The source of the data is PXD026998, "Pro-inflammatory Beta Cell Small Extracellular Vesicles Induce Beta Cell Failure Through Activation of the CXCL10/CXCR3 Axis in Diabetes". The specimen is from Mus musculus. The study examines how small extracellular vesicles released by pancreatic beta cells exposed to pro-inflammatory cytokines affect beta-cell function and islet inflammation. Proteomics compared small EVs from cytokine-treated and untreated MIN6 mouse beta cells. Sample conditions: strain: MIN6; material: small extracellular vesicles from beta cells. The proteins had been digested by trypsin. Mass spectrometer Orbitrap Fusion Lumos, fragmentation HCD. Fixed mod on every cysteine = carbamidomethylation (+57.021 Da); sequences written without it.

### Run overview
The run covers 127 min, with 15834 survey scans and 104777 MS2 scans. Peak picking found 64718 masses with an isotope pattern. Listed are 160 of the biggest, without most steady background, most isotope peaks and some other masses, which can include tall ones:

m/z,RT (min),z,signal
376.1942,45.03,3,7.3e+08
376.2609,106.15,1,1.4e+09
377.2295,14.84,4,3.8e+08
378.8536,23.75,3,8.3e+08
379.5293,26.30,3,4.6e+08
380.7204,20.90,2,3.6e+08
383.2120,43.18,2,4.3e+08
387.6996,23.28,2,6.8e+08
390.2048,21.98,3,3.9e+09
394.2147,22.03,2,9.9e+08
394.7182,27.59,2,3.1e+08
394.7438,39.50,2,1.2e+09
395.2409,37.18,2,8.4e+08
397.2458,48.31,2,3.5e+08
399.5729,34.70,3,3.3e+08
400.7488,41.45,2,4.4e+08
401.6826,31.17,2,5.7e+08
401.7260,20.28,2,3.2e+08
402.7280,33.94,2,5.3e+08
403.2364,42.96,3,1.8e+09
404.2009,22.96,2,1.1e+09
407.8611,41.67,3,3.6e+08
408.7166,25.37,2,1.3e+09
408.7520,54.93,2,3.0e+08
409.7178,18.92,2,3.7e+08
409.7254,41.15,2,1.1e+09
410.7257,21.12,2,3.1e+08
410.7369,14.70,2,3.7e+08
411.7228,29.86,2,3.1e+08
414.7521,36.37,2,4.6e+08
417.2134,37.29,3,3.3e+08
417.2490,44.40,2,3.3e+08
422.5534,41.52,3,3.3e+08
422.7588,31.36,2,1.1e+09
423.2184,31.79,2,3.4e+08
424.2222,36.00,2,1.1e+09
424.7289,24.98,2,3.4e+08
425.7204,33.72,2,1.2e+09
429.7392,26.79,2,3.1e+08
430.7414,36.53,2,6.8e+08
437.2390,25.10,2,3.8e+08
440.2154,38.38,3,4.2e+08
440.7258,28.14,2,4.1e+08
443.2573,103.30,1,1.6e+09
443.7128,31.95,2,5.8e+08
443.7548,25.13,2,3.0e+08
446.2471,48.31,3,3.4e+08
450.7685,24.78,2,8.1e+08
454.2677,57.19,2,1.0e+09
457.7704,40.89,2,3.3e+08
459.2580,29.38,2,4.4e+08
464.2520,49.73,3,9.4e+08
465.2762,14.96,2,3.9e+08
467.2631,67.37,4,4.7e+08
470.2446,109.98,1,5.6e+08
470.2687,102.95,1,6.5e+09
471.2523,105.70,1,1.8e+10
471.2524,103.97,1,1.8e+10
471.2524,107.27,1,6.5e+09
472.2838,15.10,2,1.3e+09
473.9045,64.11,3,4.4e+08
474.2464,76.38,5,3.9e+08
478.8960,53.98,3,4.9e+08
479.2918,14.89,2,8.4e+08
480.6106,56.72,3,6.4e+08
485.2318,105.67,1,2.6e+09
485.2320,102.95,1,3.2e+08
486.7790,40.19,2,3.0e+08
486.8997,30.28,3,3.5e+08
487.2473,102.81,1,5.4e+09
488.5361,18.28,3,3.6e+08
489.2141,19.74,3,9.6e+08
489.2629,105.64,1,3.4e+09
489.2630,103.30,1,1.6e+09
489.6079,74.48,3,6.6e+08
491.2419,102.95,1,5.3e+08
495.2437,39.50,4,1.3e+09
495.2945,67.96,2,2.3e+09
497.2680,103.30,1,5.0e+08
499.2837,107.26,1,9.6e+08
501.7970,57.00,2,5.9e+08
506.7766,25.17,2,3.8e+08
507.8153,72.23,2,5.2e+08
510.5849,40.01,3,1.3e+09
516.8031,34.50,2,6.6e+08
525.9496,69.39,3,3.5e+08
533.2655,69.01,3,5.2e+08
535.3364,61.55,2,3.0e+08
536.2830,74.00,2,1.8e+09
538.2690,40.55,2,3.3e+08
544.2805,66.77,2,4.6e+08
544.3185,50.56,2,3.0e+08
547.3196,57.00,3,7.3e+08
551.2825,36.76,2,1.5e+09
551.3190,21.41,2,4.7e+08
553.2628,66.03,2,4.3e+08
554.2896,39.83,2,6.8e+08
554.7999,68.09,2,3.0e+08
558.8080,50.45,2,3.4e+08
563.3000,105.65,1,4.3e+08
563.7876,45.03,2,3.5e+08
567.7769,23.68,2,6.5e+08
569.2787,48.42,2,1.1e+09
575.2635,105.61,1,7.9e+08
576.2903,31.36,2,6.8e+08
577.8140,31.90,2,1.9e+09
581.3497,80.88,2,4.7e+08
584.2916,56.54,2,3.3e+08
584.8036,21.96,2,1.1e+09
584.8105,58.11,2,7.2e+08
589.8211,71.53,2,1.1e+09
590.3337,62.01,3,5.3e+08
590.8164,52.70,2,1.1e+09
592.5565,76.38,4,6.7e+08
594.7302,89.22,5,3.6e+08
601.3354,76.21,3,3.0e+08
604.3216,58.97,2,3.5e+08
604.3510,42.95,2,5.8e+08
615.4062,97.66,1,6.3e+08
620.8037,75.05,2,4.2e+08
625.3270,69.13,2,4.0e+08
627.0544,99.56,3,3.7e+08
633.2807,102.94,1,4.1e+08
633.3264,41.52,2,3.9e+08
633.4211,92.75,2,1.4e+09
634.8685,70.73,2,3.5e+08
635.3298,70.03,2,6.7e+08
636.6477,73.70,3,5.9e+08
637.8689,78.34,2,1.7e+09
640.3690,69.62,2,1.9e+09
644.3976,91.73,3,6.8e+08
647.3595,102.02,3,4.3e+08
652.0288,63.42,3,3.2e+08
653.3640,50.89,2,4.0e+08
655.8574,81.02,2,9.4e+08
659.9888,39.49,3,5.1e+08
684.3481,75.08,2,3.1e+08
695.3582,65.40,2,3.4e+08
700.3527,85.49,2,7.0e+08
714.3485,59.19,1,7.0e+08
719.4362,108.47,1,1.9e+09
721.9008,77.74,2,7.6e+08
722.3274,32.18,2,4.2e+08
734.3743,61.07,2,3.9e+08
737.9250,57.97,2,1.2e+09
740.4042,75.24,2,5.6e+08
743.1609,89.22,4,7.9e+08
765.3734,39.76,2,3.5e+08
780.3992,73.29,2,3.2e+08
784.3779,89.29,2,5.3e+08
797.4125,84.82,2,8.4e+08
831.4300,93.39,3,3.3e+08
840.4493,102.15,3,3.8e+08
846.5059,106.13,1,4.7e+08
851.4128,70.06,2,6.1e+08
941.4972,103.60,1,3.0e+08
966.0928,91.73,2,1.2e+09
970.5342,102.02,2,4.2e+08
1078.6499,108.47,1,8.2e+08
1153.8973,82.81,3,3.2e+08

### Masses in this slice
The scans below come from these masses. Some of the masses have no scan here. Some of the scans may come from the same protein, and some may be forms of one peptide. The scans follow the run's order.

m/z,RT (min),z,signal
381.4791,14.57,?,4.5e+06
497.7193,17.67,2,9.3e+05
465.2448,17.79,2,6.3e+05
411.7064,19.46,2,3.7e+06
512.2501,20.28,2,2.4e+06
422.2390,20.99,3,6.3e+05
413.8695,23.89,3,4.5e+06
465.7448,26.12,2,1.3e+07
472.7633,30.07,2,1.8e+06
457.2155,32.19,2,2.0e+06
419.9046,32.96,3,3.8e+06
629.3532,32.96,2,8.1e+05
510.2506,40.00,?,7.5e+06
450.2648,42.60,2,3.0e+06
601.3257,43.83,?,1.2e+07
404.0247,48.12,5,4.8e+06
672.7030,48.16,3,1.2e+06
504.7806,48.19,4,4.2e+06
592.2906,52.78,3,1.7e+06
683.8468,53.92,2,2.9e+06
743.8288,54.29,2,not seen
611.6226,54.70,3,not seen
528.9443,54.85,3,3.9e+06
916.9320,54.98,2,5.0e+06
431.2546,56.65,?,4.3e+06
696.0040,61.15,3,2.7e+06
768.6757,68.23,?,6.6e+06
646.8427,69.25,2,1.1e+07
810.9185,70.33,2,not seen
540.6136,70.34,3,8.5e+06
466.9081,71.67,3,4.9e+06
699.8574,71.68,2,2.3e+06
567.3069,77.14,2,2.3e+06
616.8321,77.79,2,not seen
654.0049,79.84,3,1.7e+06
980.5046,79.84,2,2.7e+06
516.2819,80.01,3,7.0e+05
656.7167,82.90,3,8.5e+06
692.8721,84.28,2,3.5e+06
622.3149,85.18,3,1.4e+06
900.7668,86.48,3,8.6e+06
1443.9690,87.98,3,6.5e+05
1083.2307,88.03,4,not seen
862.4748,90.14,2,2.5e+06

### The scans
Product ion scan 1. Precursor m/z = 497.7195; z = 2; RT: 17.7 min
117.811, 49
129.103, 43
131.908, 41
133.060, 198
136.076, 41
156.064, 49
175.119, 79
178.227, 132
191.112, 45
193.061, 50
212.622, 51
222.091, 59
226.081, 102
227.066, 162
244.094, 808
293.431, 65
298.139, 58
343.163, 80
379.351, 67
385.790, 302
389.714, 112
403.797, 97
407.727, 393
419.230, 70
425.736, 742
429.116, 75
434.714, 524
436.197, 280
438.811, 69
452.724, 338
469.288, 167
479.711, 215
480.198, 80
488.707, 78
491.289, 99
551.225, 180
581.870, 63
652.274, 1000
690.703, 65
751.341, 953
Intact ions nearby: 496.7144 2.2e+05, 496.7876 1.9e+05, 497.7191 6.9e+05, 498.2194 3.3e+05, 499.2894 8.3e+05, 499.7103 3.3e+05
Assignments: y1 = 175.12 | y3 = 436.20 | y4 = 551.23 | y5 = 652.27 | y6 = 751.34 | b2 = 244.09 | b3 = 343.16 | b2-18 = 226.08 | b2-17 = 227.07 | precursor-18^2 = 488.71
Top candidate: DQVTDTCR
Posterior probability: 0.99

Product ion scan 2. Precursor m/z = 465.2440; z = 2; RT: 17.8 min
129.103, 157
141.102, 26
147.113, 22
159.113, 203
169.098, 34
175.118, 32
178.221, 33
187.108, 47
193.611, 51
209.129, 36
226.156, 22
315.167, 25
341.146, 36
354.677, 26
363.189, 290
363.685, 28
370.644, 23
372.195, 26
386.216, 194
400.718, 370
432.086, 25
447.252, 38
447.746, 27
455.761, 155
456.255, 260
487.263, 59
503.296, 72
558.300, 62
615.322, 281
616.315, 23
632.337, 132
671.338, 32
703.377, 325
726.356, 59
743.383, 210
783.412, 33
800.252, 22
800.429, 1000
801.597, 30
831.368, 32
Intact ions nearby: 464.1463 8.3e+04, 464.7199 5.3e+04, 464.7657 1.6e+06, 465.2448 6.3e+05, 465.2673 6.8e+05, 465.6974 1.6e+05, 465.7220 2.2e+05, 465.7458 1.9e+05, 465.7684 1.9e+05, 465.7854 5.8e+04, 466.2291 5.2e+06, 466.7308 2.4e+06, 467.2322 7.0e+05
Assignments: y1 = 175.12 | y4 = 386.22 | y5 = 487.26 | y6 = 558.30 | y7 = 615.32 | y8 = 743.38 | b2 = 187.11 | b3 = 315.17 | y8-17 = 726.36 | y8-18^2 = 363.19 | y8-17^2 = 363.69 | b2-18 = 169.10 | a2 = 159.11
Top candidate: SVQGATPGGR
Posterior probability: 0.99

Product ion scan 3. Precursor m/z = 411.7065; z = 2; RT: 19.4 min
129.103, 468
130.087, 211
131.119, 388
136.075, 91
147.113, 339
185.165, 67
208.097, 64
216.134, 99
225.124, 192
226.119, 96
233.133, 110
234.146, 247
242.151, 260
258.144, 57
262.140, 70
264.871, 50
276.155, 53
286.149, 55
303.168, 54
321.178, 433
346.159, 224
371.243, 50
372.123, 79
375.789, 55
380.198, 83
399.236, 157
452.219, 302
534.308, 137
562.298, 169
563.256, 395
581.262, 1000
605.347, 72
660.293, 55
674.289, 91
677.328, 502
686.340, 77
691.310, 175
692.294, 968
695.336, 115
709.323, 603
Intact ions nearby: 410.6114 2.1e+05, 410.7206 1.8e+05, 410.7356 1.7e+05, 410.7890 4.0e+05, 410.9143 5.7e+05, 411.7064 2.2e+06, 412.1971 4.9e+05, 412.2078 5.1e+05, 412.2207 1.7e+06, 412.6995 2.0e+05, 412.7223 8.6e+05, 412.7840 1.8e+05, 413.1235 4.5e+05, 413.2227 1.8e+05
Assignments: y1 = 147.11 | y2 = 234.15 | y3 = 321.18 | y4 = 452.22 | y5 = 581.26 | y6 = 709.32 | b2 = 242.15 | y1-18 = 129.10 | y1-17 = 130.09 | y2-18 = 216.13 | y3-18 = 303.17 | y5-18 = 563.26 | y6-18 = 691.31 | y6-17 = 692.29 | y6-18^2 = 346.16 | b2-17 = 225.12
Top candidate: LQEMSSK
Posterior probability: 0.99

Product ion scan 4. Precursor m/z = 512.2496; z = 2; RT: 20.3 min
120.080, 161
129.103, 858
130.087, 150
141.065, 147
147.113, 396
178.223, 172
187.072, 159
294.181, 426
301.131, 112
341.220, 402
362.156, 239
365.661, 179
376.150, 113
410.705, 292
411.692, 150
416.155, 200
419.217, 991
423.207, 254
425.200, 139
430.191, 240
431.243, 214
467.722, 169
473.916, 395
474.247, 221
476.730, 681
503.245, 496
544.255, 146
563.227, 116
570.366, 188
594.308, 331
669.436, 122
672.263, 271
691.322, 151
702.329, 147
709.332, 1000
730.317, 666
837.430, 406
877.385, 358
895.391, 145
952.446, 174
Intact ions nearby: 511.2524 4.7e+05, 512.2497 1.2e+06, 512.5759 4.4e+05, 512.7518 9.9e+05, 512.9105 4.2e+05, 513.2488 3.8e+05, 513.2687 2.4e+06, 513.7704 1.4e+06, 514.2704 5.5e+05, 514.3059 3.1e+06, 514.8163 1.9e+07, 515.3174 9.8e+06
Assignments: y1 = 147.11 | y2 = 294.18 | y3 = 431.24 | y4 = 594.31 | y5 = 709.33 | y6 = 837.43 | y6^2 = 419.22 | y7 = 952.45 | y7^2 = 476.73 | b2 = 187.07 | b4 = 430.19 | b6 = 730.32 | b6^2 = 365.66 | b7 = 877.39 | y1-18 = 129.10 | y1-17 = 130.09 | y5-18 = 691.32 | y6-17^2 = 410.71 | y7-18^2 = 467.72 | precursor-18^2 = 503.25 | int. YH = 301.13 | int. DYH = 416.16 | int. KDYH = 544.26 | int. DYHF = 563.23 | F immonium = 120.08
Top candidate: ADKDYHFK
Posterior probability: 0.99

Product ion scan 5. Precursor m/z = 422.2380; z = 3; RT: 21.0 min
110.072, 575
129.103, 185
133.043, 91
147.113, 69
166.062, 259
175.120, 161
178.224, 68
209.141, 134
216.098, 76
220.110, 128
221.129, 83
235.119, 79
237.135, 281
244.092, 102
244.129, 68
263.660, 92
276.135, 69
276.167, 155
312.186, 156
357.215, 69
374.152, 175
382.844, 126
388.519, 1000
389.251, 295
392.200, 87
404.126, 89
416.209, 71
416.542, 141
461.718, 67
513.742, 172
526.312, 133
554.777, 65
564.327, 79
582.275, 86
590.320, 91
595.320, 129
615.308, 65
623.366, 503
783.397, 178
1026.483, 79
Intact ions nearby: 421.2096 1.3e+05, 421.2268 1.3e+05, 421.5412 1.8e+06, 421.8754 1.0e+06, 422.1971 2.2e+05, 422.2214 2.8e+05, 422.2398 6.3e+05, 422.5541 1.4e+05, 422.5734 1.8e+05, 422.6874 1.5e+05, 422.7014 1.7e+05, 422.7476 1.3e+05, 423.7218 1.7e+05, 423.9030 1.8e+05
Assignments: y1 = 147.11 | y5 = 590.32 | y10^2 = 564.33 | b2 = 235.12 | y1-18 = 129.10 | b4-18 = 416.21 | H immonium = 110.07
Top candidate: HPQALKDVQTK
Posterior probability: 0.90
Probably co-isolated: VHNECPHITR (3+, m/z 421.54): y1 = 175.12 | b2 = 237.14 | y2 = 276.17 | y3 = 389.25 | y4 = 526.31 | y5 = 623.37 | y6 = 783.40 | y8 = 1026.48

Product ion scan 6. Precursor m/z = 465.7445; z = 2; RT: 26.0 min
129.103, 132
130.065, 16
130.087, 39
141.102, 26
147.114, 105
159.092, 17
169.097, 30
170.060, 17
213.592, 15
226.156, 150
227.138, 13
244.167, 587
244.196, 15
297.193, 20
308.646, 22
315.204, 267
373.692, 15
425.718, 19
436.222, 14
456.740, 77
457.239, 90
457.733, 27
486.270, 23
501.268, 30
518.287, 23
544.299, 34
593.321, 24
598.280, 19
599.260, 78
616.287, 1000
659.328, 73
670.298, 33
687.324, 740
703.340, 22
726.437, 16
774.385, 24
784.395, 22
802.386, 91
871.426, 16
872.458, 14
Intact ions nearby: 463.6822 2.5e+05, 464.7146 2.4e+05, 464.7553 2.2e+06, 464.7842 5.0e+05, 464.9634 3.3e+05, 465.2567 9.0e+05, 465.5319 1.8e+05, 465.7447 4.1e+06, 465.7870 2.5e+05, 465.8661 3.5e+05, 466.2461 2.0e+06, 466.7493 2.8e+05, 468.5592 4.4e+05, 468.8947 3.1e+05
Assignments: y1 = 147.11 | y2 = 244.17 | y3 = 315.20 | y6 = 703.34 | y7 = 774.39 | b5 = 616.29 | b5^2 = 308.65 | b6 = 687.32 | y1-18 = 129.10 | y1-17 = 130.09 | y2-18 = 226.16 | y2-17 = 227.14 | y3-18 = 297.19 | b5-18 = 598.28 | b5-17 = 599.26 | b6-17 = 670.30 | a6 = 659.33 | precursor-18^2 = 456.74 | int. AP-28 = 141.10 | int. AP = 169.10 | W immonium = 159.09 | precursor-18^2 isotope = 457.24
Top candidate: RASWDAPK
Posterior probability: 0.99

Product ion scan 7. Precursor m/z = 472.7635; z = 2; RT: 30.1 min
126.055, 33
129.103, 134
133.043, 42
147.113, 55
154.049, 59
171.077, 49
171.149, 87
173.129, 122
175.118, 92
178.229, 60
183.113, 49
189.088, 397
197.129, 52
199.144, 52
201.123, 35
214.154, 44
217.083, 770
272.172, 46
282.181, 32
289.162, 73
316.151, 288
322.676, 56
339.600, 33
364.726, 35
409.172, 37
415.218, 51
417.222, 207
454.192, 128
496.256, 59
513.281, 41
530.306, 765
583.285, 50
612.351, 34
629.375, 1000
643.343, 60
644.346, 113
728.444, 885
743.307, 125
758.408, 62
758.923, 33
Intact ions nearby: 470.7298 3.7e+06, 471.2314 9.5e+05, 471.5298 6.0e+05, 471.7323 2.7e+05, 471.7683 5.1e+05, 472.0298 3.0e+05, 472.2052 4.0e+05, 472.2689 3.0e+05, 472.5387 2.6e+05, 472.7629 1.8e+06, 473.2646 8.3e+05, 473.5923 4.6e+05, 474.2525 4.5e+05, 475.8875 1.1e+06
Assignments: y1 = 175.12 | y2 = 289.16 | y3 = 417.22 | y4 = 530.31 | y5 = 629.38 | y6 = 728.44 | y6^2 = 364.73 | b2 = 217.08 | b3 = 316.15 | b4 = 415.22 | y4-17 = 513.28 | y5-17 = 612.35 | a2 = 189.09 | int. VV-28 = 171.15 | int. VV = 199.14
Top candidate: SEVVLQNR
Posterior probability: 0.99

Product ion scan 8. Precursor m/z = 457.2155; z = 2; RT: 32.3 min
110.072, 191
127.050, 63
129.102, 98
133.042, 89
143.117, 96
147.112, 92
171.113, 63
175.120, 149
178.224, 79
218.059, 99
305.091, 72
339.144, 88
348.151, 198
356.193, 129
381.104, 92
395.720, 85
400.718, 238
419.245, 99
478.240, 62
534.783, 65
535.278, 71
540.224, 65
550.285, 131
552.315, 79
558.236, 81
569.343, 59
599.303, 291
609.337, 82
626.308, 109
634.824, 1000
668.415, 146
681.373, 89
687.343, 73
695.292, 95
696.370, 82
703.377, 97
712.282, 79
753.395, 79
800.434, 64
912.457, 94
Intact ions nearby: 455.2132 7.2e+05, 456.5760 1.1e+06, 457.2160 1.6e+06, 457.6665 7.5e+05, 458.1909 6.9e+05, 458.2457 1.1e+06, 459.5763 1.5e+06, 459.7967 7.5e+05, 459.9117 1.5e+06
Assignments: y3 = 356.19 | y5 = 552.32 | y6 = 609.34 | y7 = 696.37 | y8 = 753.40 | b2 = 218.06 | b3 = 305.09 | b6 = 558.24 | b7 = 695.29 | b7^2 = 348.15 | b6-18 = 540.22 | b7-18^2 = 339.14 | a1 = 133.04 | H immonium = 110.07
Top candidate: CGSGPVHIS
Posterior probability: 0.99

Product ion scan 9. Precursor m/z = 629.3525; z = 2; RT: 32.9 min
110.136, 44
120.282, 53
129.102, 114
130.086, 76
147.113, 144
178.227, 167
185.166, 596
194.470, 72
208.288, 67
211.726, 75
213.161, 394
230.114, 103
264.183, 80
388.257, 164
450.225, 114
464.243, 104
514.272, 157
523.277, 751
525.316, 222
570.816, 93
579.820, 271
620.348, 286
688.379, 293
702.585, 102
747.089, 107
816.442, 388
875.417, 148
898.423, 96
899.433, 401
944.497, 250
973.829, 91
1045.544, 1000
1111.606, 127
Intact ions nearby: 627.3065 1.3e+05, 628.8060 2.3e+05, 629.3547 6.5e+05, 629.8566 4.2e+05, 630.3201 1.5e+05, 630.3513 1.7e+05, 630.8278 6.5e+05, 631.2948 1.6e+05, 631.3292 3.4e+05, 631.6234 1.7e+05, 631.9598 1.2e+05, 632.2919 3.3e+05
Assignments: y1 = 147.11 | y3 = 388.26 | y4 = 525.32 | y5 = 688.38 | y6 = 816.44 | y7 = 944.50 | y8 = 1045.54 | y8^2 = 523.28 | y9^2 = 579.82 | b2 = 213.16 | b9 = 1111.61 | y1-18 = 129.10 | y1-17 = 130.09 | y7-17^2 = 464.24 | y8-18^2 = 514.27 | y9-18^2 = 570.82 | a2 = 185.17 | precursor-18^2 = 620.35 | int. TQ = 230.11
Top candidate: VLTQQYHQLK
Posterior probability: 0.99

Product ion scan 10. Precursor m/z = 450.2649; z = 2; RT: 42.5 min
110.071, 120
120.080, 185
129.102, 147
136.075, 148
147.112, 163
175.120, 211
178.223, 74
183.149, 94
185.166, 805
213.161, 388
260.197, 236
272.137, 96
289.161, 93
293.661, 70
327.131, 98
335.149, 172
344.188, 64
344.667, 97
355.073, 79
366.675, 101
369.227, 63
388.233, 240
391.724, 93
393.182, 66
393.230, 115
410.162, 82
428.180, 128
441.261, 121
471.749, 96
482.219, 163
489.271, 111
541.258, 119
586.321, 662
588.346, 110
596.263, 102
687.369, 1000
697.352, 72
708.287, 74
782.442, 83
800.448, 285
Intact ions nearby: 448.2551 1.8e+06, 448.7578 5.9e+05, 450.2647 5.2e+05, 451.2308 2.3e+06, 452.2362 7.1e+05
Assignments: y1 = 147.11 | y2 = 260.20 | y4 = 489.27 | y5 = 586.32 | y5^2 = 293.66 | y6 = 687.37 | y6^2 = 344.19 | y7 = 800.45 | b2 = 213.16 | y1-18 = 129.10 | y7-18 = 782.44 | y7-18^2 = 391.72 | a2 = 185.17 | precursor-18^2 = 441.26 | int. PND = 327.13 | int. TPND = 428.18
Top candidate: VLTPNDLK
Posterior probability: 0.99

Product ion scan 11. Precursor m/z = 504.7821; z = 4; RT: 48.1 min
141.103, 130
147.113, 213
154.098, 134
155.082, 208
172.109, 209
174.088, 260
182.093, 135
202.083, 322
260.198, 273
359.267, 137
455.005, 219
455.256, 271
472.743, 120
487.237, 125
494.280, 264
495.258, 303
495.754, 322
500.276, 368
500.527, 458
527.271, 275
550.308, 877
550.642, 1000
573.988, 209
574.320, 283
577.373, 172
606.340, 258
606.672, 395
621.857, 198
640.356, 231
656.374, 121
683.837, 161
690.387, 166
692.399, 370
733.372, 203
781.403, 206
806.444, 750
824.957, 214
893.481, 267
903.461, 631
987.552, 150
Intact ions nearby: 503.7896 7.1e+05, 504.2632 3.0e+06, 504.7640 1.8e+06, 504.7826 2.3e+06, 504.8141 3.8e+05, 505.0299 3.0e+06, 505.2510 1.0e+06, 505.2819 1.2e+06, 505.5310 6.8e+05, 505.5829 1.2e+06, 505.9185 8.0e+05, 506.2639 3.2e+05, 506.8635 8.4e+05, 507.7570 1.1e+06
Assignments: y5 = 527.27 | y6 = 640.36 | y9 = 987.55 | y9^2 = 494.28 | y12^2 = 621.86 | y13^2 = 690.39 | y16^2 = 824.96 | y16^3 = 550.31 | y17^3 = 573.99 | y18^3 = 606.34 | y18^4 = 455.01 | b2-18 = 182.09 | a2 = 172.11 | precursor-18^4 = 500.28 | precursor-17^4 = 500.53 | y18^4 isotope = 455.26 | y16^3 isotope = 550.64 | y17^3 isotope = 574.32 | y18^3 isotope = 606.67
Top candidate: QAPAPTAHAALPHLLHASGR
Posterior probability: 0.90

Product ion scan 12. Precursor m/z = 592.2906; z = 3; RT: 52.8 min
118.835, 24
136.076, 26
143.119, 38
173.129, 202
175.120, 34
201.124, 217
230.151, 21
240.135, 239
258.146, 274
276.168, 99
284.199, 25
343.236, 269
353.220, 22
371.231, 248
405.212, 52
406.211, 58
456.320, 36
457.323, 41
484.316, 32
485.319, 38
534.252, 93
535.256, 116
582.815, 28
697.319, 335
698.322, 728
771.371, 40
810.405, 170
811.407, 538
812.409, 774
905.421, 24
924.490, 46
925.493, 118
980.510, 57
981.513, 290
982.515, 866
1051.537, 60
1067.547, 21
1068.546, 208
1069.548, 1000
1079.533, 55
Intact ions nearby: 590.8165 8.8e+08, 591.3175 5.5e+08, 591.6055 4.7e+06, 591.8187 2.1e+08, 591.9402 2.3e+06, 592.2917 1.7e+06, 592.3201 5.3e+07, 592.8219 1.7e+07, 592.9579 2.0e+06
Assignments: y6 = 771.37 | b2 = 201.12 | b8 = 905.42 | y2-18 = 258.15 | y3-18 = 405.21 | y4-17 = 534.25 | y12-18^2 = 697.32 | a2 = 173.13 | Y immonium = 136.08
Top candidate: VTYHSPGYVYGQFEK
Posterior probability: 0.60
Probably co-isolated: ISGLIYEETR (2+, m/z 590.82): y1 = 175.12 | y2 = 276.17 | b4 = 371.23 | b5 = 484.32 | y6 = 810.41 | y8 = 980.51

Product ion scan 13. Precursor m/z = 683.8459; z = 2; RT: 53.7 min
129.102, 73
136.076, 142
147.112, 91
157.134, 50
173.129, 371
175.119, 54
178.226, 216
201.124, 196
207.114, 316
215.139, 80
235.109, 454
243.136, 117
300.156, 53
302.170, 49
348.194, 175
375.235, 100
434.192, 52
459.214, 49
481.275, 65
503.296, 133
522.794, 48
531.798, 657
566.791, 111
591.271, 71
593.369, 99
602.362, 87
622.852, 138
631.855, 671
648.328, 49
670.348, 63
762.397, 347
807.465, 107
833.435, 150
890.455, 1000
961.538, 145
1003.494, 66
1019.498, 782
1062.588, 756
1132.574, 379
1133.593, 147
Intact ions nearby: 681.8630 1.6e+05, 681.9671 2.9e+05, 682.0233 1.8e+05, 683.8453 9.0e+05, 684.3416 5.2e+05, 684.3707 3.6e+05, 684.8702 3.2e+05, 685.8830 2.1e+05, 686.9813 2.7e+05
Assignments: y1 = 175.12 | y3 = 375.24 | y4 = 503.30 | y5 = 602.36 | y6 = 762.40 | y7 = 833.44 | y8 = 890.46 | y9 = 1019.50 | y10 = 1132.57 | y10^2 = 566.79 | y11^2 = 648.33 | b2 = 235.11 | b3 = 348.19 | a2 = 207.11 | int. SL-28 = 173.13 | int. SL = 201.12 | int. LE-28 = 215.14 | int. LE = 243.14 | int. LEG = 300.16 | Y immonium = 136.08
Top candidate: AYLEGACVQSLR
Posterior probability: 0.99

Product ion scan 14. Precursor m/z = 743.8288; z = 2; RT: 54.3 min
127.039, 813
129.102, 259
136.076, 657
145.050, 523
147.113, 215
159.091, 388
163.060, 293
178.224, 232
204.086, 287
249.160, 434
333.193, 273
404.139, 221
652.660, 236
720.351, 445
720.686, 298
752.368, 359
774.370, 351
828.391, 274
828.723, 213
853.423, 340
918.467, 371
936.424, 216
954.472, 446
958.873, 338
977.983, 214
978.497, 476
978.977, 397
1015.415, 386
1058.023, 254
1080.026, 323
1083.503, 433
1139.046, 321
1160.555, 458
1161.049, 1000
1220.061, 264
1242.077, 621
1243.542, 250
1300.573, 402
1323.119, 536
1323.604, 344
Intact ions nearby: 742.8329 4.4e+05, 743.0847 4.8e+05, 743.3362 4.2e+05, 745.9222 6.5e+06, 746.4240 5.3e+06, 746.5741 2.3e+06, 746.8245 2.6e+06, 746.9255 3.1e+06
Assignments: y1 = 147.11 | y2 = 333.19 | y6 = 752.37 | y7 = 853.42 | y8 = 954.47 | y9 = 1083.50 | y10 = 1243.54 | y11 = 1300.57 | b3 = 404.14 | y1-18 = 129.10 | Y immonium = 136.08 | W immonium = 159.09
Top candidate: WGCETTGQAYWK
Posterior probability: 0.99

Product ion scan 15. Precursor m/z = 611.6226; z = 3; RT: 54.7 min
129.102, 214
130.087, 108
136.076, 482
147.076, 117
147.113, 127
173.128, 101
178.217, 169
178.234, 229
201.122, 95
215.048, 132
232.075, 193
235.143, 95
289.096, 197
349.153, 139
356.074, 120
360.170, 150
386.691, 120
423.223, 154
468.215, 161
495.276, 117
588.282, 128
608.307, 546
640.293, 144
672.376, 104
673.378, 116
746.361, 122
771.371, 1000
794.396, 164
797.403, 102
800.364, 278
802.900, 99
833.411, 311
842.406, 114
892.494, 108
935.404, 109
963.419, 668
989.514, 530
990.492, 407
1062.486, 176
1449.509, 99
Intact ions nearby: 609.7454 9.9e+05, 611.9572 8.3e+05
Assignments: y1 = 147.11 | y3 = 423.22 | y5 = 608.31 | y6 = 771.37 | b2 = 201.12 | b5 = 588.28 | b7 = 800.36 | b8 = 963.42 | b9 = 1062.49 | y1-18 = 129.10 | y1-17 = 130.09 | a2 = 173.13 | int. YGQ = 349.15 | Y immonium = 136.08
Top candidate: VTYHSPDYVYGQFEK
Posterior probability: 0.99

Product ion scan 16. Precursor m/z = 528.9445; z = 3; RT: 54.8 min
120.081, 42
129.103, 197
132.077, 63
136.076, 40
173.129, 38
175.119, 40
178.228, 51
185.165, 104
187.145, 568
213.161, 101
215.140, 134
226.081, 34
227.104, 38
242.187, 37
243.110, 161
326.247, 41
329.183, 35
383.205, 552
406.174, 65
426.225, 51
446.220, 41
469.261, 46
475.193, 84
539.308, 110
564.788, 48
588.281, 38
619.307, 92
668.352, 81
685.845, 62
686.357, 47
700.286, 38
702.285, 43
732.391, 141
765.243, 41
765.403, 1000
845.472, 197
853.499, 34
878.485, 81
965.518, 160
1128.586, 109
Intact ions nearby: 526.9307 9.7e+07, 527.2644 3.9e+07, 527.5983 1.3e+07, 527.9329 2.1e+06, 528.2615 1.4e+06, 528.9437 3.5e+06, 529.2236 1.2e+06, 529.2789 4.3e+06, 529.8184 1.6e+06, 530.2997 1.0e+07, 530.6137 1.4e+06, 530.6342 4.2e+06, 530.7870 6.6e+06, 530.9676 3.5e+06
Assignments: y1 = 175.12 | y3 = 426.23 | y4 = 539.31 | y5 = 668.35 | y6 = 765.40 | y6^2 = 383.21 | y7 = 878.49 | y8 = 965.52 | y9 = 1128.59 | y9^2 = 564.79 | y11^2 = 685.85 | b2 = 215.14 | b3 = 329.18 | a2 = 187.15 | int. PE = 227.10 | int. NQ = 243.11 | int. NQY = 406.17 | Y immonium = 136.08
Top candidate: TLNQYSIPEINHR
Posterior probability: 0.99
Probably co-isolated: VIILGDSGVGK (2+, m/z 529.32): b2 = 213.16 | b3 = 326.25 | y7 = 619.31 | y8 = 732.39 | y9 = 845.47

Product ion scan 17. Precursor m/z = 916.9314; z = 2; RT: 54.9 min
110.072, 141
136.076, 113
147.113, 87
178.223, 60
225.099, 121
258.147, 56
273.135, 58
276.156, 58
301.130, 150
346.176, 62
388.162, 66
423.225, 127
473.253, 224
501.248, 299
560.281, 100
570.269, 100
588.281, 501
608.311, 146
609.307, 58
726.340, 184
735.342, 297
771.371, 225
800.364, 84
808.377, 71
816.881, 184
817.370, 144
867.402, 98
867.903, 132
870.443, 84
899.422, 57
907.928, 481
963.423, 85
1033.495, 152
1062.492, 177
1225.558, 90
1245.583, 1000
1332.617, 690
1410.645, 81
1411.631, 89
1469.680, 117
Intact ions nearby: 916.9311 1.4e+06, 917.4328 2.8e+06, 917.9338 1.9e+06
The same neutral mass as scan 15, in a different charge state and at about the same time. The peaks in common include scan 15's b5, b7, b8, b9, y1, y3, y5 and y6.
Assignments: y1 = 147.11 | y2 = 276.16 | y3 = 423.23 | y5 = 608.31 | y6 = 771.37 | y7 = 870.44 | y8 = 1033.50 | y10 = 1245.58 | y11 = 1332.62 | y12 = 1469.68 | y12^2 = 735.34 | y13^2 = 816.88 | y14^2 = 867.40 | b4 = 501.25 | b5 = 588.28 | b7 = 800.36 | b8 = 963.42 | b9 = 1062.49 | b10 = 1225.56 | b12 = 1410.65 | y2-18 = 258.15 | y12-18^2 = 726.34 | b3-18 = 346.18 | b5-18 = 570.27 | a4 = 473.25 | precursor-18^2 = 907.93 | int. HS = 225.10 | int. YH-28 = 273.14 | int. YH = 301.13 | int. YHS = 388.16 | H immonium = 110.07 | Y immonium = 136.08 | y14^2 isotope = 867.90
Top candidate: VTYHSPDYVYGQFEK
Posterior probability: 0.99

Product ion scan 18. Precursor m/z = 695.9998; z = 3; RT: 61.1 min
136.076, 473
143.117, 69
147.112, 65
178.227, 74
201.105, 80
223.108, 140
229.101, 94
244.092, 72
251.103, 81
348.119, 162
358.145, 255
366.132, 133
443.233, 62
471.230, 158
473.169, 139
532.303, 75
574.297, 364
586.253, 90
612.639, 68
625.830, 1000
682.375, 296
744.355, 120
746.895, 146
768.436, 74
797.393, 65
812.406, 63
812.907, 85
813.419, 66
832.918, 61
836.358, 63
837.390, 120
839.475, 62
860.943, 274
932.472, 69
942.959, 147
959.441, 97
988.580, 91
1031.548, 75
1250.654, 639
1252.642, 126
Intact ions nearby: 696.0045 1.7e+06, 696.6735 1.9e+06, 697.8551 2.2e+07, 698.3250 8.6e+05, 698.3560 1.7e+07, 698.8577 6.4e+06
Assignments: y1 = 147.11 | y7 = 768.44 | y8 = 839.48 | y12 = 1250.65 | y12^2 = 625.83 | y13^2 = 682.38 | y14^2 = 746.90 | y15^2 = 812.41 | y16^2 = 860.94 | y16^3 = 574.30 | y17^3 = 612.64 | b2 = 251.10 | b3 = 366.13 | b7 = 836.36 | b3-18 = 348.12 | a2 = 223.11 | int. PM-28 = 201.11 | int. PM = 229.10 | int. NE = 244.09 | int. PME = 358.15 | int. PMEI = 471.23 | int. DPME = 473.17 | Y immonium = 136.08 | y15^2 isotope = 812.91
Top candidate: YSDPMEIPANEAHVSANLK
Posterior probability: 0.90

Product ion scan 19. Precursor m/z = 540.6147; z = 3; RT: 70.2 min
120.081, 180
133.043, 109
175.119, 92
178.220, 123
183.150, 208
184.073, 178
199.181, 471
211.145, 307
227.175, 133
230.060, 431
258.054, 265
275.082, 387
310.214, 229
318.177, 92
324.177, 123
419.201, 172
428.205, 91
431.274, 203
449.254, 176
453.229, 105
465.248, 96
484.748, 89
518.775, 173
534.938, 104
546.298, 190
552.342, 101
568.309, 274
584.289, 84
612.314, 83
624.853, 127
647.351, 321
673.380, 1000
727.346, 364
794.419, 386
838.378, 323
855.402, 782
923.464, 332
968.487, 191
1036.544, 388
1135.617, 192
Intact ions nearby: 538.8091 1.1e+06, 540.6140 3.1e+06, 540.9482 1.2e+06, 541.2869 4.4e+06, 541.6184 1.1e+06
Assignments: y1 = 175.12 | y4 = 431.27 | y5 = 546.30 | y6 = 647.35 | y6^2 = 324.18 | y7 = 794.42 | y8 = 923.46 | y9 = 1036.54 | y9^2 = 518.78 | y10 = 1135.62 | y10^2 = 568.31 | y11^2 = 624.85 | y12^2 = 673.38 | y12^3 = 449.25 | b2 = 275.08 | b5 = 584.29 | y8-18^2 = 453.23 | b2-17 = 258.05 | a1 = 133.04 | precursor-17^3 = 534.94 | int. PL-28 = 183.15 | int. PL = 211.15 | int. PLV = 310.21 | int. PLVLE = 552.34 | F immonium = 120.08
Top candidate: CNPLVLEFTDAGKR
Posterior probability: 0.85
Could also be: CNPLVLEFTDAGRK, probability 0.10
Different peptides fit this precursor.

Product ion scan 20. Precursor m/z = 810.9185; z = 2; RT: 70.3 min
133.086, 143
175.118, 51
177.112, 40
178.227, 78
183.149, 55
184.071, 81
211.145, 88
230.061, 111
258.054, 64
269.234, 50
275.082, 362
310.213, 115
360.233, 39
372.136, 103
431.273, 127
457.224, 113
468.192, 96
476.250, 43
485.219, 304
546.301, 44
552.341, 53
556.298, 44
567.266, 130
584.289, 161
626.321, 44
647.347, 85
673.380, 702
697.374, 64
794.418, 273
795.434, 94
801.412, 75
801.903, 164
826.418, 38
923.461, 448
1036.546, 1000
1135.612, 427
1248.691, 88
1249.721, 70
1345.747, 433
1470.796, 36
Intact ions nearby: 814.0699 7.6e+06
Assignments: y1 = 175.12 | y3 = 360.23 | y4 = 431.27 | y5 = 546.30 | y6 = 647.35 | y7 = 794.42 | y8 = 923.46 | y9 = 1036.55 | y10 = 1135.61 | y11 = 1248.69 | y12 = 1345.75 | y12^2 = 673.38 | b2 = 275.08 | b3 = 372.14 | b4 = 485.22 | b5 = 584.29 | b6 = 697.37 | b7 = 826.42 | b2-17 = 258.05 | b4-17 = 468.19 | b5-17 = 567.27 | a4 = 457.22 | precursor-18^2 = 801.41 | precursor-17^2 = 801.90 | int. PL-28 = 183.15 | int. PL = 211.15 | int. PLV = 310.21 | int. PLVLE = 552.34
Top candidate: CNPLVLEFTDAGKR at M+1
Posterior probability: 0.90
Could also be: CNPLVLEFTDAGRK at M+1, probability 0.10
Different peptides fit this precursor.

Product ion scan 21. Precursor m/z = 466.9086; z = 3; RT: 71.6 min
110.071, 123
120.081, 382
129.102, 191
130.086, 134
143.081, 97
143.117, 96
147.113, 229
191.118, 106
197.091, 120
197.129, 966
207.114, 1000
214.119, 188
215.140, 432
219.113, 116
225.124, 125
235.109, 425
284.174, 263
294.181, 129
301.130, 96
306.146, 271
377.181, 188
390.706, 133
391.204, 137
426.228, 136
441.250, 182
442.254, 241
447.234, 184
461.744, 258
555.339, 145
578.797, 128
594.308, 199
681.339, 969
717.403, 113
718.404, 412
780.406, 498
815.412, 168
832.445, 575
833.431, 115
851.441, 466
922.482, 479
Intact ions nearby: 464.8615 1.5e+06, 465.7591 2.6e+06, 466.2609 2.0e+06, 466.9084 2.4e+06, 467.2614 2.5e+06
Assignments: y1 = 147.11 | y2 = 284.17 | y3 = 447.23 | y4 = 594.31 | y5 = 681.34 | y6 = 780.41 | y6^2 = 390.71 | y7 = 851.44 | y7^2 = 426.23 | y8 = 922.48 | y8^2 = 461.74 | y10^2 = 578.80 | y1-18 = 129.10 | y1-17 = 130.09 | y7-18 = 833.43 | b2-18 = 225.12 | a2 = 215.14 | int. AA = 143.08 | int. FA-28 = 191.12 | int. SF-28 = 207.11 | int. FA = 219.11 | int. SF = 235.11 | int. YH = 301.13 | int. SFA = 306.15 | int. SFAA = 377.18 | H immonium = 110.07 | F immonium = 120.08
Top candidate: ELSFAAVSFYHK
Posterior probability: 0.99

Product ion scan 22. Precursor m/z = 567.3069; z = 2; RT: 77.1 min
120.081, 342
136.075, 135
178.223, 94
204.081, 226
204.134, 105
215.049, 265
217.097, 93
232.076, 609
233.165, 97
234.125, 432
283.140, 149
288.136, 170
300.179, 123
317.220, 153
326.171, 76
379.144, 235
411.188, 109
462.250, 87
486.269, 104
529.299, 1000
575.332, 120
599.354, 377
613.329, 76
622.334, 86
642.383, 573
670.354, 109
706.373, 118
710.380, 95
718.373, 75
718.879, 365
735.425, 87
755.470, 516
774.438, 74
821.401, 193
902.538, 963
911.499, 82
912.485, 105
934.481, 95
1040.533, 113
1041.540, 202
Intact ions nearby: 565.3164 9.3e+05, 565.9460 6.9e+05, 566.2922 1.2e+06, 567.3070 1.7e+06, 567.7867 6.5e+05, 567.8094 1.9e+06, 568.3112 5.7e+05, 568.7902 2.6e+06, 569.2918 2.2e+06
Assignments: y2 = 204.13 | y3 = 317.22 | y5 = 529.30 | y6 = 642.38 | y7 = 755.47 | y8 = 902.54 | b2 = 232.08 | b3 = 379.14 | a2 = 204.08 | int. LPD = 326.17 | F immonium = 120.08
Top candidate: ACFILPDLGK
Posterior probability: 0.99

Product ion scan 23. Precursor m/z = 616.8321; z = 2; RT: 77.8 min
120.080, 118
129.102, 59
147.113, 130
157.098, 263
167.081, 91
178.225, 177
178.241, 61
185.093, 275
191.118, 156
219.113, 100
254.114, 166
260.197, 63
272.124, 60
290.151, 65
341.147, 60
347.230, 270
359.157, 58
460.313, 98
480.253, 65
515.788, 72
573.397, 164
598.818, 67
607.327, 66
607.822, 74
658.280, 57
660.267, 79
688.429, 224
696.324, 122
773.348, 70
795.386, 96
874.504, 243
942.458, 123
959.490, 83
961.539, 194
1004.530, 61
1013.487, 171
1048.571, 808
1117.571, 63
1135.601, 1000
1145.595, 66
Assignments: y1 = 147.11 | y2 = 260.20 | y3 = 347.23 | y4 = 460.31 | y5 = 573.40 | y6 = 688.43 | y7 = 874.50 | y8 = 961.54 | y9 = 1048.57 | y10 = 1135.60 | b2 = 185.09 | b3 = 272.12 | b4 = 359.16 | b6 = 660.27 | b7 = 773.35 | y1-18 = 129.10 | y9-18^2 = 515.79 | b2-18 = 167.08 | b3-18 = 254.11 | b4-18 = 341.15 | a2 = 157.10 | precursor-18^2 = 607.82
Top candidate: PSSSWDLISLK
Posterior probability: 0.99

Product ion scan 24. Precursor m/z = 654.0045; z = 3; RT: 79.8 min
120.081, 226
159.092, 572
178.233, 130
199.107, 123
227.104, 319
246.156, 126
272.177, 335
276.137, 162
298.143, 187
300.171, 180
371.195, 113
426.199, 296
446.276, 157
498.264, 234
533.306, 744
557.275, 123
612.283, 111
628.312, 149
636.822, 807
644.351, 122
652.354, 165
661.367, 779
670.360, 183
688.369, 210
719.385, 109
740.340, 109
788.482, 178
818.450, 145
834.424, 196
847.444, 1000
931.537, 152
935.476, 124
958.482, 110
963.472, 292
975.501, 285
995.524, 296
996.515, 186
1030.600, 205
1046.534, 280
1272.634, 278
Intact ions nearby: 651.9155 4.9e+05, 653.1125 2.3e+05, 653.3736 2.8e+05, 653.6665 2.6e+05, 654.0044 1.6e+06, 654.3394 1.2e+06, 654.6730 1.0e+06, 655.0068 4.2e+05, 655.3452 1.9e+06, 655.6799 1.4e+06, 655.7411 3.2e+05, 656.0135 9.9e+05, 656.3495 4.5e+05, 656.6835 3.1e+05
Assignments: y2 = 246.16 | y4 = 446.28 | y5 = 533.31 | y6 = 661.37 | y7 = 847.44 | y8 = 975.50 | y9 = 1046.53 | y11 = 1272.63 | y11^2 = 636.82 | b2 = 300.17 | b6 = 688.37 | y8-17 = 958.48 | y11-17^2 = 628.31 | b5-18 = 557.28 | b6-18 = 670.36 | a2 = 272.18 | int. PE-28 = 199.11 | int. PE = 227.10 | int. PEAQ = 426.20 | int. PEAQW = 612.28 | int. PEAQWQ = 740.34 | W immonium = 159.09
Top candidate: WLSTSIPEAQWQSSLAR
Posterior probability: 0.99

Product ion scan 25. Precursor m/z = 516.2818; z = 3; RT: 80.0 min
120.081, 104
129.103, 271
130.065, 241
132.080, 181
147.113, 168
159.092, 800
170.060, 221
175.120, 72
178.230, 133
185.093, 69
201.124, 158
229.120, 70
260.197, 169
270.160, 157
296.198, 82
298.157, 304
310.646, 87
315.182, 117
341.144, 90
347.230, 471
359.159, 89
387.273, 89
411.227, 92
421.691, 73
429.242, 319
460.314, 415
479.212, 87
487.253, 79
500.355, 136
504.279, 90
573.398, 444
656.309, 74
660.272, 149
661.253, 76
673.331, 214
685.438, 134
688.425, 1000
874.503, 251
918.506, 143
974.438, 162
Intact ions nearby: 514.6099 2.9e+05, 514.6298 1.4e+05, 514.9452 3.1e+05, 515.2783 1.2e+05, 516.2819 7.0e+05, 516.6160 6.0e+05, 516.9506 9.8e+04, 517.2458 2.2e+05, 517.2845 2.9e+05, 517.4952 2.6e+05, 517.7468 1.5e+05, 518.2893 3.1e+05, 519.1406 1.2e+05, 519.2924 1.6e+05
Compared with scan 23, the neutral mass is about 314.17 Da heavier. Shared peaks include scan 23's y1, y2, y3, y4, y5, y6 and y7. Shifted by that mass: that scan's b4 to 673.33 (b6 here), b6 to 974.44 (b8 here).
Assignments: y1 = 147.11 | y2 = 260.20 | y3 = 347.23 | y4 = 460.31 | y5 = 573.40 | y6 = 688.43 | y7 = 874.50 | b2 = 315.18 | b6 = 673.33 | b8 = 974.44 | y1-18 = 129.10 | y7-17^2 = 429.24 | b2-17 = 298.16 | b6-17 = 656.31 | b7-17^2 = 421.69 | b8-17^2 = 479.21 | int. PS = 185.09 | int. IS = 201.12 | int. DL = 229.12 | int. PSSS = 359.16 | W immonium = 159.09
Top candidate: WKPSSSWDLISLK
Posterior probability: 0.99

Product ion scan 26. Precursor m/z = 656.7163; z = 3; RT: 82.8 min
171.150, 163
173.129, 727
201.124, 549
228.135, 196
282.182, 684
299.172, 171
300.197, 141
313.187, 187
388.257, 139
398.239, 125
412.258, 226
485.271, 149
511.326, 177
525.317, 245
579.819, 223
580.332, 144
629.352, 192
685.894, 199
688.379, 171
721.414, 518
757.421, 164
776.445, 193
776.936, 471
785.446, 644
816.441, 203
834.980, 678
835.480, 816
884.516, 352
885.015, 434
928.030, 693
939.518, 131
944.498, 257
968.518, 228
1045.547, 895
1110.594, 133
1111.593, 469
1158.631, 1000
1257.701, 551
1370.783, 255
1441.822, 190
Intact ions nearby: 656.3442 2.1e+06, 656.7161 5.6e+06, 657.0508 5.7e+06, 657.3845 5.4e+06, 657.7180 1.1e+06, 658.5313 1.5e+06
Relative to scan 9, the neutral mass is about 710.44 Da heavier. The peaks in common include that scan's y3, y4, y5, y6, y7, y8 and y9^2.
Assignments: y3 = 388.26 | y4 = 525.32 | y5 = 688.38 | y6 = 816.44 | y7 = 944.50 | y8 = 1045.55 | y9 = 1158.63 | y9^2 = 579.82 | y10 = 1257.70 | y10^2 = 629.35 | y11 = 1370.78 | y11^2 = 685.89 | y12 = 1441.82 | y12^2 = 721.41 | y13^2 = 785.45 | y14^2 = 834.98 | y15^2 = 884.52 | y16^2 = 928.03 | b2 = 201.12 | b3 = 300.20 | y13-18^2 = 776.45 | y13-17^2 = 776.94 | b3-18 = 282.18 | a2 = 173.13 | int. VQ = 228.14 | int. VQA = 299.17 | int. QAL = 313.19 | int. VVQA = 398.24 | int. VQAL = 412.26 | y14^2 isotope = 835.48 | y15^2 isotope = 885.02
Top candidate: ISVVQALVLTQQYHQLK
Posterior probability: 0.99

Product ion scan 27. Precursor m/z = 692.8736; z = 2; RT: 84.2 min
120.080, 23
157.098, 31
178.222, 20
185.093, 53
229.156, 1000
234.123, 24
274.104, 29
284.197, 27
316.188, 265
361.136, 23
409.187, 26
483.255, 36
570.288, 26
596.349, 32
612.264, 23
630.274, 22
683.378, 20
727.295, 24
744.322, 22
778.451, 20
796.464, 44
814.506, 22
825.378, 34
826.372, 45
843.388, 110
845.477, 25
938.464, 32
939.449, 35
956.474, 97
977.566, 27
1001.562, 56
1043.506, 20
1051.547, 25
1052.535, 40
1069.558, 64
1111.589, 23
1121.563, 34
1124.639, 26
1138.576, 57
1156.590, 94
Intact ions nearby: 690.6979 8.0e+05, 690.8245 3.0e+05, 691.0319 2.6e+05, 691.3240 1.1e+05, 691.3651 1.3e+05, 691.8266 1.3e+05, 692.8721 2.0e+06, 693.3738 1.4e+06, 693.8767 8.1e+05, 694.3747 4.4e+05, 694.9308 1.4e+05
Assignments: y2 = 229.16 | y3 = 316.19 | b3 = 274.10 | b4 = 361.14 | b7 = 630.27 | b8 = 744.32 | b9 = 843.39 | b10 = 956.47 | b11 = 1069.56 | b12 = 1156.59 | b7-18 = 612.26 | b8-17 = 727.30 | b9-18 = 825.38 | b10-18 = 938.46 | b10-17 = 939.45 | b11-18 = 1051.55 | b11-17 = 1052.54 | b12-18 = 1138.58 | int. SP-28 = 157.10 | int. SP = 185.09 | int. PTANV = 483.26
Top candidate: SGESPTANVLLSPL
Posterior probability: 0.99

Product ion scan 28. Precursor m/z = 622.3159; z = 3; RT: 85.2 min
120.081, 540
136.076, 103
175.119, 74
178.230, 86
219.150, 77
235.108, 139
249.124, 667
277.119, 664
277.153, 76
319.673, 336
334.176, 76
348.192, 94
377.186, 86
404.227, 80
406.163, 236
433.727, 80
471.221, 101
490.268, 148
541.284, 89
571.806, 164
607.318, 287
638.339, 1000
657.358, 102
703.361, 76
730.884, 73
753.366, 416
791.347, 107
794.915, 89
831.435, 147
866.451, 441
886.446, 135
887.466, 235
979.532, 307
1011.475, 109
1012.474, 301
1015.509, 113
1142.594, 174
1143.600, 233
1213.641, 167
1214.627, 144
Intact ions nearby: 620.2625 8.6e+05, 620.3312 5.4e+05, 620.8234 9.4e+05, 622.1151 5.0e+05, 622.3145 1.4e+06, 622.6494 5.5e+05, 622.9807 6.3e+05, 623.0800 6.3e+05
Assignments: y1 = 175.12 | y3 = 404.23 | y4 = 541.28 | y5 = 638.34 | y5^2 = 319.67 | y6 = 753.37 | y6^2 = 377.19 | y7 = 866.45 | y7^2 = 433.73 | y8 = 979.53 | y8^2 = 490.27 | y9 = 1142.59 | y9^2 = 571.81 | y10 = 1213.64 | y10^2 = 607.32 | y13^2 = 794.92 | b2 = 277.12 | b3 = 406.16 | a2 = 249.12 | int. AY = 235.11 | int. YL = 277.15 | int. VAY = 334.18 | int. AYL = 348.19 | F immonium = 120.08 | Y immonium = 136.08 | y9 isotope = 1143.60
Top candidate: FEEFVAYLIDPHTQR
Posterior probability: 0.99

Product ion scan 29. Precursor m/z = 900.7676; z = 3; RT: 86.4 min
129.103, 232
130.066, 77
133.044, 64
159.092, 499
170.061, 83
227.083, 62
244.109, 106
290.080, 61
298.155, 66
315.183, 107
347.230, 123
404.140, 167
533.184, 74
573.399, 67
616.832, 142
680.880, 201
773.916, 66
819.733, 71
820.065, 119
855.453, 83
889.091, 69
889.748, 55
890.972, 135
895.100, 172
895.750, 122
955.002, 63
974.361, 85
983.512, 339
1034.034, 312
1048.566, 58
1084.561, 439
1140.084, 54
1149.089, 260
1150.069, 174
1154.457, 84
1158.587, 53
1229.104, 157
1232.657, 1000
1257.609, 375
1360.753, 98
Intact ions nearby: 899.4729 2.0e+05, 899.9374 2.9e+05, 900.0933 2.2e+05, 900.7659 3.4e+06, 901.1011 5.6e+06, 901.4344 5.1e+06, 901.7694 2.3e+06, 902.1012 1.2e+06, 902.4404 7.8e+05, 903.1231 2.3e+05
Compared with scan 23, this peptide measures about 1467.63 Da heavier. The peaks in common include that scan's y3, y5 and y9.
Assignments: y3 = 347.23 | y5 = 573.40 | y9 = 1048.57 | y11 = 1232.66 | y11^2 = 616.83 | y12 = 1360.75 | y12^2 = 680.88 | y13^2 = 773.92 | y14^2 = 855.45 | y15^2 = 890.97 | y16^2 = 955.00 | y17^2 = 983.51 | y18^2 = 1034.03 | y19^2 = 1084.56 | y20^2 = 1149.09 | y21^2 = 1229.10 | y21^3 = 819.73 | y22^2 = 1257.61 | b2 = 244.11 | b3 = 404.14 | b4 = 533.18 | b10 = 1154.46 | y1-18 = 129.10 | y20-18^2 = 1140.08 | precursor-17^3 = 895.10 | int. CE = 290.08 | int. WK = 315.18 | C(cam) immonium = 133.04 | W immonium = 159.09 | y21^3 isotope = 820.07
Top candidate: WGCETTGQAYWKPSSSWDLISLK
Posterior probability: 0.99

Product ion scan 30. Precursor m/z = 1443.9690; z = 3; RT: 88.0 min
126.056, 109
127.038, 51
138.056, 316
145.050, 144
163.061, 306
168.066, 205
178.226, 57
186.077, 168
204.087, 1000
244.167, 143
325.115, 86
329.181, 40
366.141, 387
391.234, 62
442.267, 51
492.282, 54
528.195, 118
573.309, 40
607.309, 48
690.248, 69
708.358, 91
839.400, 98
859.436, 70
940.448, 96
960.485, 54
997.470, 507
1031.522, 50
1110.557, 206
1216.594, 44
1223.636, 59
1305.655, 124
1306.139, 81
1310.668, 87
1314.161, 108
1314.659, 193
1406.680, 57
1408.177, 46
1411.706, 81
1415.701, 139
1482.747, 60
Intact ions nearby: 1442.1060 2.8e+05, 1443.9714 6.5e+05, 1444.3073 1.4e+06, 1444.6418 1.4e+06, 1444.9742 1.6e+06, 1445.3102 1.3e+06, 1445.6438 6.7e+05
Assignments: y2 = 244.17 | y3 = 391.23 | y4 = 492.28 | y5 = 607.31 | y6 = 708.36 | y7 = 839.40 | y8 = 940.45 | y9 = 997.47 | y10 = 1110.56 | y11 = 1223.64 | y12 = 1310.67 | y13 = 1411.71 | y14 = 1482.75 | b3 = 329.18 | b4 = 442.27 | b5 = 573.31 | b8 = 859.44 | b9 = 960.49 | b10 = 1031.52 | b12 = 1216.59 | HexNAc fragment = 138.06 | HexNAc-2H2O = 168.07 | HexNAc-H2O = 186.08 | HexNAc = 204.09 | HexHexNAc = 366.14 | Hex2HexNAc = 528.20 | Y0^2 = 1314.16 | Y1^2 = 1415.70 | Y0^2 isotope = 1314.66
Top candidate: ITNLMTGQTAN[Glycan:HexNAc2Hex8]ATSLLGTMTDTFPK
Posterior probability: 0.90

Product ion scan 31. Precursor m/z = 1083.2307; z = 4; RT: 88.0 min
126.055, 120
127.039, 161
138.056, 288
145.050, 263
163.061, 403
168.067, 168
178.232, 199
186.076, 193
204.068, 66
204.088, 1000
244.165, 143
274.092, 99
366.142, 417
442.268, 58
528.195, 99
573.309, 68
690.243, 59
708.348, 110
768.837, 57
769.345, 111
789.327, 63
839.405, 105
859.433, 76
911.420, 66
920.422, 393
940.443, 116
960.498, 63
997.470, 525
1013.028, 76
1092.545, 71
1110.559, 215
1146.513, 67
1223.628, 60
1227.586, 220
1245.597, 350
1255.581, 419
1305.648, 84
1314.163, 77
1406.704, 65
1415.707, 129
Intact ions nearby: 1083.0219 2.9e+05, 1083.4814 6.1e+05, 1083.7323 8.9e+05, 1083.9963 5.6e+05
Assignments: y2 = 244.17 | y6 = 708.35 | y7 = 839.41 | y8 = 940.44 | y9 = 997.47 | y10 = 1110.56 | y11 = 1223.63 | b4 = 442.27 | b5 = 573.31 | b8 = 859.43 | b9 = 960.50 | y10-18 = 1092.55 | HexNAc fragment = 138.06 | HexNAc-2H2O = 168.07 | HexNAc-H2O = 186.08 | HexNAc = 204.09 | HexHexNAc = 366.14 | Hex2HexNAc = 528.20 | Y0^2 = 1314.16 | Y1^2 = 1415.71
Top candidate: ITNLMTGQTAN[Glycan:HexNAc2Hex8]ATSLLGTMTDTFPK
Posterior probability: 0.90

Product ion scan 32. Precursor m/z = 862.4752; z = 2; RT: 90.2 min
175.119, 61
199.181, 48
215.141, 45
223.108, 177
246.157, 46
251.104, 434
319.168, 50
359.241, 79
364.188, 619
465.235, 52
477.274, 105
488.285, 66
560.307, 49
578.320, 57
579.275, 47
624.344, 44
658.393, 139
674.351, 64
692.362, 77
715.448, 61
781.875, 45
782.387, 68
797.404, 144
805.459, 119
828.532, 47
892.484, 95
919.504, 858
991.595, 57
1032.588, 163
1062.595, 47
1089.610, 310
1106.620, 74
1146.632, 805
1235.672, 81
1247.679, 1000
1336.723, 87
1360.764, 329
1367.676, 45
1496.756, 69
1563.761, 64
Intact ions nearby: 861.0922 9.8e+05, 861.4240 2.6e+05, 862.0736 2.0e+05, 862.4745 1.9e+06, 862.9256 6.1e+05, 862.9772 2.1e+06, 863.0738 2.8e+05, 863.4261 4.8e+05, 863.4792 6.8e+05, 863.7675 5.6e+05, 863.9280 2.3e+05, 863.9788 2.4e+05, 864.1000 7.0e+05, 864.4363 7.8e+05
Assignments: y1 = 175.12 | y2 = 246.16 | y3 = 359.24 | y4 = 488.29 | y6 = 658.39 | y10 = 1032.59 | y11 = 1089.61 | y12 = 1146.63 | y13 = 1247.68 | y13^2 = 624.34 | y14 = 1360.76 | b2 = 251.10 | b3 = 364.19 | b4 = 477.27 | b5 = 578.32 | b7 = 692.36 | b5-18 = 560.31 | b7-18 = 674.35 | a2 = 223.11 | int. IT = 215.14
Top candidate: SYIITGGLGGFGLELAR
Posterior probability: 0.99
Probably co-isolated: MPCTEDYLSLILNR (2+, m/z 862.93): y6 = 715.45 | y7 = 828.53 | y8 = 991.60 | y9 = 1106.62 | y10 = 1235.67 | y11 = 1336.72 | y12 = 1496.76

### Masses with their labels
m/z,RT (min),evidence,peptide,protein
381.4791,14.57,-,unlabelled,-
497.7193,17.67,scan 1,DQVTDTCR,Chst11
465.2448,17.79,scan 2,SVQGATPGGR,a variant or close relative of MLV-related proviral Env polyprotein (P10404)
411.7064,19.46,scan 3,LQEMSSK,Fasn
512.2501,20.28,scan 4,ADKDYHFK,Npm1
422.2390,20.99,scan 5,HPQALKDVQTK,Fasn
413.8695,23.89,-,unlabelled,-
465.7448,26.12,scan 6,RASWDAPK,a variant or close relative of MLV-related proviral Env polyprotein (P10404)
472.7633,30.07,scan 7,SEVVLQNR,MLV-related proviral Env polyprotein (P10404) (or a close relative)
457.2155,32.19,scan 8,CGSGPVHIS,Npm1
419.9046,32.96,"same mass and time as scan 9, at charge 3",VLTQQYHQLK,MLV-related proviral Env polyprotein (P10404)
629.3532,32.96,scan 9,VLTQQYHQLK,MLV-related proviral Env polyprotein (P10404)
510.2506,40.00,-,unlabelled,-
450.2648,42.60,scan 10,VLTPNDLK,Chst11
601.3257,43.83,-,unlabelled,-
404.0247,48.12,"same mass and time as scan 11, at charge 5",QAPAPTAHAALPHLLHASGR,Fasn
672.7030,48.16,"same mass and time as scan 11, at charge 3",QAPAPTAHAALPHLLHASGR,Fasn
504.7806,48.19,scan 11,QAPAPTAHAALPHLLHASGR,Fasn
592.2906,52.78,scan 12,VTYHSPGYVYGQFEK (uncertain),"a variant or close relative of MLV-related proviral Env polyprotein (P10404), if the peptide is right"
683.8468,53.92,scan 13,AYLEGACVQSLR,H2-Q4
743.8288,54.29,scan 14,WGCETTGQAYWK,MLV-related proviral Env polyprotein (P10404)
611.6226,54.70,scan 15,VTYHSPDYVYGQFEK,a variant or close relative of MLV-related proviral Env polyprotein (P10404)
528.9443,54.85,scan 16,TLNQYSIPEINHR,Chst11
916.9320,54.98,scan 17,VTYHSPDYVYGQFEK,a variant or close relative of MLV-related proviral Env polyprotein (P10404)
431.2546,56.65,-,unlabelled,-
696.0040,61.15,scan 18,YSDPMEIPANEAHVSANLK,Chst11
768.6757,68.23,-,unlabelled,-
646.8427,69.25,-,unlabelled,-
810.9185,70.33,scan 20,CNPLVLEFTDAGKR at M+1,a variant or close relative of MLV-related proviral Env polyprotein (P10404)
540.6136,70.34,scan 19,CNPLVLEFTDAGKR,a variant or close relative of MLV-related proviral Env polyprotein (P10404)
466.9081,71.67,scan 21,ELSFAAVSFYHK,Fasn
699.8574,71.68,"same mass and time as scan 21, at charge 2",ELSFAAVSFYHK,Fasn
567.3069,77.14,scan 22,ACFILPDLGK,-
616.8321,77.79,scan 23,PSSSWDLISLK,MLV-related proviral Env polyprotein (P10404)
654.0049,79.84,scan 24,WLSTSIPEAQWQSSLAR,Fasn
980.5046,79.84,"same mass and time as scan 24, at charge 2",WLSTSIPEAQWQSSLAR,Fasn
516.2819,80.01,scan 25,WKPSSSWDLISLK,MLV-related proviral Env polyprotein (P10404)
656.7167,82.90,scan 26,ISVVQALVLTQQYHQLK,MLV-related proviral Env polyprotein (P10404)
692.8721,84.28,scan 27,SGESPTANVLLSPL,-
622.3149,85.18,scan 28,FEEFVAYLIDPHTQR,Chst11
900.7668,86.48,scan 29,WGCETTGQAYWKPSSSWDLISLK,MLV-related proviral Env polyprotein (P10404)
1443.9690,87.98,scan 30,ITNLMTGQTAN[Glycan:HexNAc2Hex8]ATSLLGTMTDTFPK,a variant or close relative of MLV-related proviral Env polyprotein (P10404)
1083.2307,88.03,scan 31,ITNLMTGQTAN[Glycan:HexNAc2Hex8]ATSLLGTMTDTFPK,a variant or close relative of MLV-related proviral Env polyprotein (P10404)
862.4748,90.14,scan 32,SYIITGGLGGFGLELAR,Fasn

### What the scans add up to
- Scans 1, 10, 16, 18 and 28: 5 peptides of Carbohydrate sulfotransferase 11 (Chst11, Q9JME2). These scans cover residues 83-90, 101-108, 144-175 and 237-251 of its 352 residues.
- Scans 2, 6, 7, 9, 14, 15, 17, 19, 20, 23, 25, 26, 29, 30 and 31: 12 peptides of MLV-related proviral Env polyprotein (P10404) or of its close relatives. Scan 12 may belong here too.
- Scans 3, 5, 11, 21, 24 and 32: 6 peptides of Fatty acid synthase (Fasn, P19096). These scans cover residues 410-429, 712-728, 1271-1281, 1879-1895, 2181-2187 and 2408-2419 of its 2504 residues.
- Scans 4 and 8: 2 peptides of Nucleophosmin (Npm1, Q61937). These scans cover residues 25-32 and 104-112 of its 292 residues.